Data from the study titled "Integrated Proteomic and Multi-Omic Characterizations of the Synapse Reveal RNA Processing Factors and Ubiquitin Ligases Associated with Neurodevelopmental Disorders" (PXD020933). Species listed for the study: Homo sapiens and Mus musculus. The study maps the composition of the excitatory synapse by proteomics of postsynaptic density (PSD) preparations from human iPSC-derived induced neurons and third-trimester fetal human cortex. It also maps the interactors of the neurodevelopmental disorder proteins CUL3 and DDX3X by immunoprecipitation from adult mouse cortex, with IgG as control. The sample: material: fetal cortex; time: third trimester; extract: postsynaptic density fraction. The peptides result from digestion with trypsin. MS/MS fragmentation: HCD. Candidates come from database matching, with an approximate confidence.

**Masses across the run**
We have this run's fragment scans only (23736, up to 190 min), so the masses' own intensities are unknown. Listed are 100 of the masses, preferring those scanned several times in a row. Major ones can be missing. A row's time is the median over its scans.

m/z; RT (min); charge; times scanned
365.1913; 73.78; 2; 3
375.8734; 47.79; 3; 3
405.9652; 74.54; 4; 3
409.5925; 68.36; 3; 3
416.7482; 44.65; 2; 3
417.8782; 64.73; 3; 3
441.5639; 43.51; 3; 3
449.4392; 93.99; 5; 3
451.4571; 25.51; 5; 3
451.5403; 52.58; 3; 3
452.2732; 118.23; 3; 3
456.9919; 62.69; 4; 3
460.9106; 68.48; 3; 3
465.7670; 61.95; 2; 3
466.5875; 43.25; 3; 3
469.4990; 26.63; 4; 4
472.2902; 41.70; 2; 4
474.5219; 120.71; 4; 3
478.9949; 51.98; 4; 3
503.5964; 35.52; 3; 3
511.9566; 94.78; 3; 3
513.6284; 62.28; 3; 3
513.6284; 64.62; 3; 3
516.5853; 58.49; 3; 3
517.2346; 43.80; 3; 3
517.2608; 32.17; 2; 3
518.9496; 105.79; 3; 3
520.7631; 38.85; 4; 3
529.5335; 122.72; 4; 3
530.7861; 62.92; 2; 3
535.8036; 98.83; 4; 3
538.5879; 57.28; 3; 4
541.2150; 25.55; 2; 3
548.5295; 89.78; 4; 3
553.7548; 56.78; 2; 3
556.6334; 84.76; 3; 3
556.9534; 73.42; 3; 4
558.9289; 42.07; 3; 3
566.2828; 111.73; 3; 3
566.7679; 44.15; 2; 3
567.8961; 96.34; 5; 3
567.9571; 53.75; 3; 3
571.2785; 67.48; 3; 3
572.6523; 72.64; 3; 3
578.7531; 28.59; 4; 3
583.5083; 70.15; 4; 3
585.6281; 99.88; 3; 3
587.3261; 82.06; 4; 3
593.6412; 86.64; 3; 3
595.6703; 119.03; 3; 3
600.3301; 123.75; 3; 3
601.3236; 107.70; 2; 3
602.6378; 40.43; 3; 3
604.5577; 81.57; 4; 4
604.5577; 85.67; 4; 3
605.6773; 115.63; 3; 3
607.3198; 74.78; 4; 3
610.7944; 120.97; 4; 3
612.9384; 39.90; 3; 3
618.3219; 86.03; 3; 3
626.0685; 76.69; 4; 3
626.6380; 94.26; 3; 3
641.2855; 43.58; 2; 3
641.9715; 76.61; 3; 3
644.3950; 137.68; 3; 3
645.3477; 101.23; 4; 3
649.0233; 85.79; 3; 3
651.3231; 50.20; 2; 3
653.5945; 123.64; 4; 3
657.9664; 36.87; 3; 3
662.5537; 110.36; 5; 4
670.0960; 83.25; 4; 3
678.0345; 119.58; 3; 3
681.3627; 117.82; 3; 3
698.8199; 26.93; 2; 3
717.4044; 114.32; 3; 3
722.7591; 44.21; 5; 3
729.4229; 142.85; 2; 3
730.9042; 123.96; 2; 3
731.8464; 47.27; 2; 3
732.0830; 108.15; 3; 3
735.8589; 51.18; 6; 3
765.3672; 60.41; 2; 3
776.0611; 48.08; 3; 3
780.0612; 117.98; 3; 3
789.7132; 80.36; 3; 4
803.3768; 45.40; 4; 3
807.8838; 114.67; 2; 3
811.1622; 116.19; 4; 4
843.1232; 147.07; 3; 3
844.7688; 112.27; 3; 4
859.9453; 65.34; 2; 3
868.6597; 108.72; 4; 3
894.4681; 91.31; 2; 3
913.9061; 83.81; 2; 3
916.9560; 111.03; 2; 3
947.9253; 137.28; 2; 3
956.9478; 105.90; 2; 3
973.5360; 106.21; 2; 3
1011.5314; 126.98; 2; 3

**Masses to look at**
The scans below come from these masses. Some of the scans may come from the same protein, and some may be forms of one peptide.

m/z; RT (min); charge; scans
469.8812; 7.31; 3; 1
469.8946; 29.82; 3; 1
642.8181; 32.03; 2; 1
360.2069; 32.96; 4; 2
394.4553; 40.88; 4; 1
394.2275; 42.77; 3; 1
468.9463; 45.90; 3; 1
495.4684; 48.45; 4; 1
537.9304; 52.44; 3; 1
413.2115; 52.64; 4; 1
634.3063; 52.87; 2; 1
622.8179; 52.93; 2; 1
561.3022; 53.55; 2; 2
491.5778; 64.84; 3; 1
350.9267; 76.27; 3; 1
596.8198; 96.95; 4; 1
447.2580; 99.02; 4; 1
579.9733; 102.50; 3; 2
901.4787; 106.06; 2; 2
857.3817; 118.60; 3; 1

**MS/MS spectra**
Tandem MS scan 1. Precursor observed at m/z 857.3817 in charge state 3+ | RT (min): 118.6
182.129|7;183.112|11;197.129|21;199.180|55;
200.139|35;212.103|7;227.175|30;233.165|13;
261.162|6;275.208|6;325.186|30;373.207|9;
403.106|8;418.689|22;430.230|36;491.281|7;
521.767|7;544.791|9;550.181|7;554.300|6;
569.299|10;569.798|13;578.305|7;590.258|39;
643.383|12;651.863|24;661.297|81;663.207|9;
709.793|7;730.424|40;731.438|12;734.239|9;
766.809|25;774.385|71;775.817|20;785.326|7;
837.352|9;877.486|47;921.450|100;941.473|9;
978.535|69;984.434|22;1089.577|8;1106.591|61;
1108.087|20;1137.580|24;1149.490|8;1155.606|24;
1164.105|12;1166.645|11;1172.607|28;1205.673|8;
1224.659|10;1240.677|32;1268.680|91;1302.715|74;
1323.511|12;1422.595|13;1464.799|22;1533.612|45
Candidate sequences: {"QVTC[+57.0215]LHDFFGDDDVFIAC[+57.0215]GPEK": 0.90}
From: Neuronal migration protein doublecortin (DCX, O43602)
Peak assignments: 373.207 -> y3+; 430.230 -> y4+; 590.258 -> y5+; 661.297 -> y6+; 774.385 -> y7+; 921.450 -> y8+; 1422.595 -> y13+; 775.817 -> b13++; 837.352 -> b7-NH3+; 418.689 -> b7-H2O++; 984.434 -> b8-NH3+; 709.793 -> b12-NH3++; 1533.612 -> b13-NH3+; 766.809 -> b13-H2O++; 200.139 -> a2+; 403.106 -> internal GDDD

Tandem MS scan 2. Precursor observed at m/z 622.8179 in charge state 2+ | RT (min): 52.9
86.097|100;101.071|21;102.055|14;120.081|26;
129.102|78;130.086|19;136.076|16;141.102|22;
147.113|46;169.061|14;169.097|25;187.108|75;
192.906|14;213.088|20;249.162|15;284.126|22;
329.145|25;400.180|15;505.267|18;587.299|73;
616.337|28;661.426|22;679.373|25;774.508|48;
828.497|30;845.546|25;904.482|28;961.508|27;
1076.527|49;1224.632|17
Candidate sequences: {"APDGPQSGFQLK": 0.99}
From: Ankyrin-3 (ANK3, Q12955)
Peak assignments: 147.113 -> y1+; 679.373 -> y6+; 904.482 -> y8+; 961.508 -> y9+; 1076.527 -> y10+; 587.299 -> y11++; 169.097 -> b2+; 284.126 -> b3+; 129.102 -> y1-H2O+; 130.086 -> y1-NH3+; 141.102 -> a2+; 213.088 -> internal PD; 86.097 -> L/I immonium; 101.071 -> Q immonium; 120.081 -> F immonium

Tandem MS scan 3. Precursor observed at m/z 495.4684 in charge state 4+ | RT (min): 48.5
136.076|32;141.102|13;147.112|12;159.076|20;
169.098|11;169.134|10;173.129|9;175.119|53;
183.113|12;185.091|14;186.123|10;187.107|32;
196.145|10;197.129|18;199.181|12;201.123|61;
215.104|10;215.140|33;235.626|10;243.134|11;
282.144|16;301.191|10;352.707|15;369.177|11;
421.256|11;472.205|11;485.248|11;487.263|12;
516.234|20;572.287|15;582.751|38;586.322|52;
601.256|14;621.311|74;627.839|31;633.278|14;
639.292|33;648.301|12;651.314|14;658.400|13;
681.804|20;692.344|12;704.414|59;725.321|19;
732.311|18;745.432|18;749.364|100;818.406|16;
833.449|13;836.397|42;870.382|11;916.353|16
Candidate sequences: {"M[+15.9949]N[+0.9840]GLPSPTHSAHC[+57.0215]SFYR": 0.90}
From: Neuronal migration protein doublecortin (DCX, O43602)
Peak assignments: 175.119 -> y1+; 485.248 -> y3+; 572.287 -> y4+; 732.311 -> y5+; 582.751 -> y9++; 633.278 -> y10++; 681.804 -> y11++; 725.321 -> y12++; 516.234 -> y13+++; 369.177 -> b4-CH4SO+; 282.144 -> internal PSP; 136.076 -> Y immonium

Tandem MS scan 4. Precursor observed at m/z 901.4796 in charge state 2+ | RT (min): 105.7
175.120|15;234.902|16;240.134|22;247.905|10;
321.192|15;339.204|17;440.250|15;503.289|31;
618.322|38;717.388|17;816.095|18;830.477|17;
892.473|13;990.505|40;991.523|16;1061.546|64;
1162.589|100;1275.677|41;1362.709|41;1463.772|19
Candidate sequences: {"LGGPKETPPNGNLSPAPR": 0.90}
From: Protein PRRC2A (PRRC2A, P48634)
Peak assignments: 175.120 -> y1+; 991.523 -> b10+; 1162.589 -> b12+; 1275.677 -> b13+; 1362.709 -> b14+; 892.473 -> precursor-H2O++

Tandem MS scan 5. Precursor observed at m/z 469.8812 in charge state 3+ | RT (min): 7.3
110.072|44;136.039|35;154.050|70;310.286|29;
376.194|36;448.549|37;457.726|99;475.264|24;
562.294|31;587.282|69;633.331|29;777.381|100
Candidate sequences: {"SM[+15.9949]TSAHGSASVNSR": 0.99}
From: Centrosomal protein of 170 kDa (CEP170, Q5SW79)
Peak assignments: 376.194 -> y3+; 475.264 -> y4+; 562.294 -> y5+; 633.331 -> y6+; 777.381 -> y8+; 457.726 -> y9++; 587.282 -> y12++; 448.549 -> precursor-CH4SO+++; 110.072 -> H immonium

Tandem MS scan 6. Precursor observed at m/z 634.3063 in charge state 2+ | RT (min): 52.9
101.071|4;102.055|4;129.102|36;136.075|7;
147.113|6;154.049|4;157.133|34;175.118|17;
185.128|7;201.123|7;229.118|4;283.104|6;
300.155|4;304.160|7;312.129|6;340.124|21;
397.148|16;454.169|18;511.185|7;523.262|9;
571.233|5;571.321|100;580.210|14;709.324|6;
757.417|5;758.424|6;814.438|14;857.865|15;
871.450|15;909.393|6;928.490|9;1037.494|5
Candidate sequences: {"[-17.0265]-QGGGGGGGSVPGIER": 0.99}
From: Heterogeneous nuclear ribonucleoprotein M (HNRNPM, P52272)
Peak assignments: 175.118 -> y1+; 304.160 -> y2+; 571.321 -> y5+; 757.417 -> y7+; 814.438 -> y8+; 871.450 -> y9+; 928.490 -> y10+; 283.104 -> b4+; 340.124 -> b5+; 397.148 -> b6+; 454.169 -> b7+; 511.185 -> b8+; 580.210 -> b9-H2O+; 312.129 -> a5+; 300.155 -> internal GIE; 101.071 -> Q immonium; 102.055 -> E immonium

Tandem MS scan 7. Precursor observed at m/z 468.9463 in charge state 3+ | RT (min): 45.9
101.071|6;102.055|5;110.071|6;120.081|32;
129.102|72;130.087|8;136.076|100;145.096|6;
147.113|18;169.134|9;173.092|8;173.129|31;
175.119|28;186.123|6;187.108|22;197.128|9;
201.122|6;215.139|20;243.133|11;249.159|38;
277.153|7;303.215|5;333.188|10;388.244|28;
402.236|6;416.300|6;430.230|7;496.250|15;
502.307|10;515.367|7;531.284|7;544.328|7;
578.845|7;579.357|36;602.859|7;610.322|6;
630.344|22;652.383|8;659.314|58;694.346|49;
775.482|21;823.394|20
Candidate sequences: {"SIKSDVPVYLKR": 0.99}
From: Centrosomal protein of 170 kDa (CEP170, Q5SW79)
Peak assignments: 175.119 -> y1+; 303.215 -> y2+; 416.300 -> y3+; 579.357 -> y4+; 775.482 -> y6+; 388.244 -> y6++; 602.859 -> y10++; 402.236 -> y10+++; 201.122 -> b2+; 531.284 -> b5+; 630.344 -> b6+; 173.129 -> a2+; 430.230 -> internal KSDV; 136.076 -> Y immonium

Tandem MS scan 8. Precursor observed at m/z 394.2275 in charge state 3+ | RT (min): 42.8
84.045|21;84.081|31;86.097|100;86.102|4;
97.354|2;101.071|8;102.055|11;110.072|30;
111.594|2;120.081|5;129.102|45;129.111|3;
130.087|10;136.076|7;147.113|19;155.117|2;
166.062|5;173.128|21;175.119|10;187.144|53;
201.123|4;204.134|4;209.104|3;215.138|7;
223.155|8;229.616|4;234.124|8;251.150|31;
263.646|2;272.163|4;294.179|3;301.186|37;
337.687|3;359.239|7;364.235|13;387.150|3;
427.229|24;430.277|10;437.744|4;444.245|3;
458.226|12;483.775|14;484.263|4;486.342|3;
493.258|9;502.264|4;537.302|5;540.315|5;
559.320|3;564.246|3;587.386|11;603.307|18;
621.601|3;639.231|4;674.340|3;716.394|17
Candidate sequences: {"TLLHLGSSAPGK": 0.99}
From: Centrosomal protein of 170 kDa (CEP170, Q5SW79)
Peak assignments: 147.113 -> y1+; 204.134 -> y2+; 301.186 -> y3+; 603.307 -> y7+; 716.394 -> y8+; 427.229 -> y9++; 483.775 -> y10++; 540.315 -> y11++; 215.138 -> b2+; 129.102 -> y1-H2O+; 130.087 -> y1-NH3+; 187.144 -> a2+; 223.155 -> internal LH-CO; 251.150 -> internal LH; 364.235 -> internal LLH; 84.081 -> K-NH3 immonium; 86.097 -> L/I immonium; 110.072 -> H immonium

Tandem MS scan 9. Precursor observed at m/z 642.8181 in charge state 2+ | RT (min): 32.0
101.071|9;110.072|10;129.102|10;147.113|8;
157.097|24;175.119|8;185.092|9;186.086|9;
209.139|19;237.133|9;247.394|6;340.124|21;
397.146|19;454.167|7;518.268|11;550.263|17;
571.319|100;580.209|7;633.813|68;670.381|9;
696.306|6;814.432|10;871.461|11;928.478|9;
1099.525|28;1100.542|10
Compared with scan 6, this peptide measures about 17.02 Da heavier. The peaks in common include scan 6's y1+, y5+, y8+, y9+ and y10+.
Candidate sequences: {"QGGGGGGGSVPGIER": 0.99}
From: Heterogeneous nuclear ribonucleoprotein M (HNRNPM, P52272)
Peak assignments: 175.119 -> y1+; 571.319 -> y5+; 670.381 -> y6+; 814.432 -> y8+; 871.461 -> y9+; 928.478 -> y10+; 1099.525 -> y13+; 186.086 -> b2+; 340.124 -> b5-NH3+; 397.146 -> b6-NH3+; 454.167 -> b7-NH3+; 696.306 -> b10-H2O+; 101.071 -> a1+; 633.813 -> precursor-H2O++

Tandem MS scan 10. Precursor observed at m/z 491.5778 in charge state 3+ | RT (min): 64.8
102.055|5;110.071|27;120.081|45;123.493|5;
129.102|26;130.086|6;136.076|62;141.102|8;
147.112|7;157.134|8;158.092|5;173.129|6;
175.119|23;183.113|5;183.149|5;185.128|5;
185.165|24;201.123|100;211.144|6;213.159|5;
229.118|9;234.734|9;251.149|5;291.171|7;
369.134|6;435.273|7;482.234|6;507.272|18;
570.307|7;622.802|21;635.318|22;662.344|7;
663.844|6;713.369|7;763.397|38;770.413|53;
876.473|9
Candidate sequences: {"DLAC[+57.0215]HITSDLATR": 0.99}
From: Ankyrin-3 (ANK3, Q12955)
Peak assignments: 175.119 -> y1+; 662.344 -> y6+; 763.397 -> y7+; 876.473 -> y8+; 507.272 -> y9++; 622.802 -> y11++; 229.118 -> b2+; 158.092 -> y1-NH3+; 201.123 -> a2+; 157.134 -> internal LA-CO; 185.128 -> internal LA; 251.149 -> internal HI; 369.134 -> internal AC[+57.0215]H; 110.071 -> H immonium

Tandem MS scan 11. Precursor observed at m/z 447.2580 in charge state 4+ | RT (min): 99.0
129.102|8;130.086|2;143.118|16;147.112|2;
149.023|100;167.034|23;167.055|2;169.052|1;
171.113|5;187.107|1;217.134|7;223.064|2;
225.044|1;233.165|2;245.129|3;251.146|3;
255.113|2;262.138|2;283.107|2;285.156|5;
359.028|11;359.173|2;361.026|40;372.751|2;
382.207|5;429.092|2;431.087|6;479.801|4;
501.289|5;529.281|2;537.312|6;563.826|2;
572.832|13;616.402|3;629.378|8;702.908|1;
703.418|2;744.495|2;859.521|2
Candidate sequences: {"AVNPFLADVDKLKLDK": 0.99}
From: Cytoskeleton-associated protein 5 (CKAP5, Q14008)
Peak assignments: 147.112 -> y1+; 262.138 -> y2+; 616.402 -> y5+; 744.495 -> y6+; 372.751 -> y6++; 859.521 -> y7+; 479.801 -> y8++; 537.312 -> y9++; 572.832 -> y10++; 629.378 -> y11++; 702.908 -> y12++; 501.289 -> y13+++; 171.113 -> b2+; 285.156 -> b3+; 382.207 -> b4+; 529.281 -> b5+; 129.102 -> y1-H2O+; 130.086 -> y1-NH3+; 563.826 -> y10-H2O++; 143.118 -> a2+; 359.173 -> internal NPF

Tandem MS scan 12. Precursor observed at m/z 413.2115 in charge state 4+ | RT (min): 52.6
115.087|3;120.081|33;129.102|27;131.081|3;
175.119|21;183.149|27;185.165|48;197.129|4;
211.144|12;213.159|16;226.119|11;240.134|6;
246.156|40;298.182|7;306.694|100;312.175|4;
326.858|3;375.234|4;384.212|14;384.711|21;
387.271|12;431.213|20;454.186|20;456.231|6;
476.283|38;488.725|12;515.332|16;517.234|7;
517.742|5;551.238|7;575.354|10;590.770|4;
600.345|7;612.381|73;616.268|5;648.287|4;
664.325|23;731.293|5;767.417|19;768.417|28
Candidate sequences: {"LKIDFGDSARADDAR": 0.99}
From: Guanine nucleotide-binding protein G(i) subunit alpha-1 (GNAI1, P63096)
Peak assignments: 175.119 -> y1+; 246.156 -> y2+; 431.213 -> y8++; 488.725 -> y9++; 517.234 -> y10++; 590.770 -> y11++; 648.287 -> y12++; 600.345 -> b5-NH3+; 120.081 -> F immonium
Another precursor seems to contribute: C[+57.0215]HGVPLVTISR, charge 3, m/z 413.56; its peaks: 375.234 -> y3+; 454.186 -> b4+; 476.283 -> y4+; 551.238 -> b5+; 575.354 -> y5+; 664.325 -> b6+

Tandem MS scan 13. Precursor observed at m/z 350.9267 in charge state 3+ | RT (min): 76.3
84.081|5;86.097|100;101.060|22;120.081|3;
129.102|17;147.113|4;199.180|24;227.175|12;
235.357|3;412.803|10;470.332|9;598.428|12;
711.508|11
Candidate sequences: {"IILLKPIIK": 0.99}
From: Cytoskeleton-associated protein 5 (CKAP5, Q14008)
Peak assignments: 147.113 -> y1+; 470.332 -> y4+; 598.428 -> y5+; 711.508 -> y6+; 412.803 -> y7++; 227.175 -> b2+; 129.102 -> y1-H2O+; 199.180 -> a2+; 84.081 -> K-NH3 immonium; 86.097 -> L/I immonium

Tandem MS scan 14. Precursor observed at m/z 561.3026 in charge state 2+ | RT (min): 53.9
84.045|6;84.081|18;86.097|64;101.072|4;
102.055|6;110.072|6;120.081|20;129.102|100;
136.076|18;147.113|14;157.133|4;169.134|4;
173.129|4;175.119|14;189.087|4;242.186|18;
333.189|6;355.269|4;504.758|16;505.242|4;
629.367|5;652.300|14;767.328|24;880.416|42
Candidate sequences: {"LKIDFGDSAR": 0.99}
From: Guanine nucleotide-binding protein G(i) subunit alpha-1 (GNAI1, P63096)
Peak assignments: 175.119 -> y1+; 333.189 -> y3+; 505.242 -> y5+; 652.300 -> y6+; 767.328 -> y7+; 880.416 -> y8+; 504.758 -> y9++; 242.186 -> b2+; 355.269 -> b3+; 84.081 -> K-NH3 immonium; 86.097 -> L/I immonium; 120.081 -> F immonium

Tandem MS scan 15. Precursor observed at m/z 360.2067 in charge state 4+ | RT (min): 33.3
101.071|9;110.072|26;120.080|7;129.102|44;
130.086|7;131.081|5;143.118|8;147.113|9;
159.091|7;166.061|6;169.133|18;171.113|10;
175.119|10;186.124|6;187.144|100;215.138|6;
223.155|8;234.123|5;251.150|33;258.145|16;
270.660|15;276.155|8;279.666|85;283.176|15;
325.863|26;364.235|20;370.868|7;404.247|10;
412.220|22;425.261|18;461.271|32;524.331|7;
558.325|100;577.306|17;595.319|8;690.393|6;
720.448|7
Compared with scan 8, the neutral mass is about 257.14 Da heavier. The peaks in common include scan 8's b2+ and y1+. Shifted by that mass: scan 8's y2+ to 461.271 (y4+ here), y3+ to 558.325 (y5+ here).
Candidate sequences: {"TLLHLGSSAPGKEK": 0.99}
From: Centrosomal protein of 170 kDa (CEP170, Q5SW79)
Peak assignments: 147.113 -> y1+; 276.155 -> y2+; 404.247 -> y3+; 461.271 -> y4+; 558.325 -> y5+; 279.666 -> y5++; 370.868 -> y11+++; 215.138 -> b2+; 129.102 -> y1-H2O+; 130.086 -> y1-NH3+; 258.145 -> y2-H2O+; 270.660 -> y5-H2O++; 187.144 -> a2+; 143.118 -> internal LG-CO; 171.113 -> internal LG; 186.124 -> internal GK; 223.155 -> internal LH-CO; 251.150 -> internal LH; 283.176 -> internal PGK; 364.235 -> internal LLH; 412.220 -> internal PGKE; 110.072 -> H immonium

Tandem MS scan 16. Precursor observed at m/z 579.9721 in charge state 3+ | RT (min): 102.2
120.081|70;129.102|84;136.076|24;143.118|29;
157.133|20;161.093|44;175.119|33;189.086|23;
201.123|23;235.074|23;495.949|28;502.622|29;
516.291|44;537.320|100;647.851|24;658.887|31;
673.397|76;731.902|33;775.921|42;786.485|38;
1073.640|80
Candidate sequences: {"TSSM[+15.9949]EISSILQELKR": 0.90}
From: Centrosomal protein of 170 kDa (CEP170, Q5SW79) (or a close relative)
Peak assignments: 175.119 -> y1+; 673.397 -> y5+; 786.485 -> y6+; 1073.640 -> y9+; 537.320 -> y9++; 731.902 -> y12++; 189.086 -> b2+; 161.093 -> a2+; 201.123 -> internal IS; 235.074 -> internal SM[+15.9949]

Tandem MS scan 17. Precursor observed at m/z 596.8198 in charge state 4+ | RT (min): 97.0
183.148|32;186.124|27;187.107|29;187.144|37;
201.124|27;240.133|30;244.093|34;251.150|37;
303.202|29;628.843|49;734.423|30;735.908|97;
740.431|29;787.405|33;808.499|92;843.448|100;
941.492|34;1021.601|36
Candidate sequences: no peptide assigned

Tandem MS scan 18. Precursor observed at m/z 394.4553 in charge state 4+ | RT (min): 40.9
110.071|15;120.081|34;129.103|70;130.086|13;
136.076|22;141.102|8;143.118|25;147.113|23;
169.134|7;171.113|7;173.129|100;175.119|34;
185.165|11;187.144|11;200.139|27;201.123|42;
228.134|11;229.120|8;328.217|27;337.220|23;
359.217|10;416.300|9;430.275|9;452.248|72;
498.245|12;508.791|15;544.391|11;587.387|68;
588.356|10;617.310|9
Candidate sequences: {"NLDDTIDDEKLRK": 0.99}
From: Polyadenylate-binding protein 4 (PABPC4, Q13310)
Peak assignments: 147.113 -> y1+; 416.300 -> y3+; 544.391 -> y4+; 337.220 -> y5++; 452.248 -> y7++; 508.791 -> y8++; 228.134 -> b2+; 129.103 -> y1-H2O+; 130.086 -> y1-NH3+; 328.217 -> y5-H2O++; 200.139 -> a2+

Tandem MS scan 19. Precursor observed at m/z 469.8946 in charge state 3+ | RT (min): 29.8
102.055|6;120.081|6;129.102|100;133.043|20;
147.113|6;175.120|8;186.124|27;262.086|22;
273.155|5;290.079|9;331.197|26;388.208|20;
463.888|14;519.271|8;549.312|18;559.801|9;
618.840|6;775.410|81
Candidate sequences: {"C[+57.0215]EASGKPEVQFR": 0.90}
From: Neural cell adhesion molecule L1 (L1CAM, P32004)
Peak assignments: 175.120 -> y1+; 549.312 -> y4+; 775.410 -> y6+; 388.208 -> y6++; 559.801 -> y10++; 290.079 -> b2+; 133.043 -> a1+; 262.086 -> a2+; 463.888 -> precursor-H2O+++; 186.124 -> internal GK; 273.155 -> internal SGK; 102.055 -> E immonium; 120.081 -> F immonium

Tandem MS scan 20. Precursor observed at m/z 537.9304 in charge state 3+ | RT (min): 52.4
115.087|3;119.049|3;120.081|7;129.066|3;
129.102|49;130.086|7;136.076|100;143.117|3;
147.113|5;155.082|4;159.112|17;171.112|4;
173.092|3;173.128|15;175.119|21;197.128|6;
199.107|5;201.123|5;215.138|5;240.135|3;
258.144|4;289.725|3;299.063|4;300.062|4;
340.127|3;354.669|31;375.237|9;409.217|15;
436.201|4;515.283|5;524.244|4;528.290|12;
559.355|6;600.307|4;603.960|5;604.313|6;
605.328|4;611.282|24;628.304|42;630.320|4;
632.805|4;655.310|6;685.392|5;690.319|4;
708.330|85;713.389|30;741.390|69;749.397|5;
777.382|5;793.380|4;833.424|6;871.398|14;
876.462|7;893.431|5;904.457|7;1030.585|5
Candidate sequences: {"ERPSSAIYPSDSFR": 0.99}
From: Rho guanine nucleotide exchange factor 2 (ARHGEF2, Q92974)
Peak assignments: 175.119 -> y1+; 409.217 -> y3+; 524.244 -> y4+; 611.282 -> y5+; 708.330 -> y6+; 354.669 -> y6++; 871.398 -> y7+; 436.201 -> y7++; 628.304 -> b6+; 741.390 -> b7+; 904.457 -> b8+; 690.319 -> y6-H2O+; 655.310 -> y12-NH3++; 600.307 -> a6+; 713.389 -> a7+; 876.462 -> a8+; 120.081 -> F immonium; 136.076 -> Y immonium

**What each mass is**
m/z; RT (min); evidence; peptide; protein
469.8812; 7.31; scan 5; SM[+15.9949]TSAHGSASVNSR; CEP170
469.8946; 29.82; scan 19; C[+57.0215]EASGKPEVQFR; L1CAM
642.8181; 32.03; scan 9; QGGGGGGGSVPGIER; HNRNPM
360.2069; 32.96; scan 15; TLLHLGSSAPGKEK; CEP170
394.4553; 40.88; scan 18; NLDDTIDDEKLRK; PABPC4
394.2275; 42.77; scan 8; TLLHLGSSAPGK; CEP170
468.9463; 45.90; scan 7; SIKSDVPVYLKR; CEP170
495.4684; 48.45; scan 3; M[+15.9949]N[+0.9840]GLPSPTHSAHC[+57.0215]SFYR; DCX
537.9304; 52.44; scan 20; ERPSSAIYPSDSFR; ARHGEF2
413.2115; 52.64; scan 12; LKIDFGDSARADDAR; GNAI1
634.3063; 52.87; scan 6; [-17.0265]-QGGGGGGGSVPGIER; HNRNPM
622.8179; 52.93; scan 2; APDGPQSGFQLK; ANK3
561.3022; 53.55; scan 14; LKIDFGDSAR; GNAI1
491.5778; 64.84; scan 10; DLAC[+57.0215]HITSDLATR; ANK3
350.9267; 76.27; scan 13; IILLKPIIK; CKAP5
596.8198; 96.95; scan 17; unknown; -
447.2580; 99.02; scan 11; AVNPFLADVDKLKLDK; CKAP5
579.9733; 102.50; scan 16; TSSM[+15.9949]EISSILQELKR; CEP170 (or a close relative)
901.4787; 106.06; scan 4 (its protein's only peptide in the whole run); LGGPKETPPNGNLSPAPR; PRRC2A (rests on one peptide)
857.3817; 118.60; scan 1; QVTC[+57.0215]LHDFFGDDDVFIAC[+57.0215]GPEK; DCX

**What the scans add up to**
- Scans 1 and 3: 2 peptides of Neuronal migration protein doublecortin (DCX, O43602). These scans cover residues 23-39 and 235-256 of its 365 residues.
- Scans 2 and 10: 2 peptides of Ankyrin-3 (ANK3, Q12955). These scans cover residues 2700-2711 and 2832-2844 of its 4377 residues.
- Scans 5, 7, 8, 15 and 16: 5 peptides of Centrosomal protein of 170 kDa (CEP170, Q5SW79). These scans cover residues 356-367, 718-731, 1216-1229 and 1468-1482 of its 1584 residues. 1 of the peptides could also come from a close relative.
- Scans 11 and 13: 2 peptides of Cytoskeleton-associated protein 5 (CKAP5, Q14008). These scans cover residues 159-167 and 474-489 of its 2032 residues.
- Scans 12 and 14: 2 peptides of Guanine nucleotide-binding protein G(i) subunit alpha-1 (GNAI1, P63096). These scans cover residues 91-105 of its 354 residues.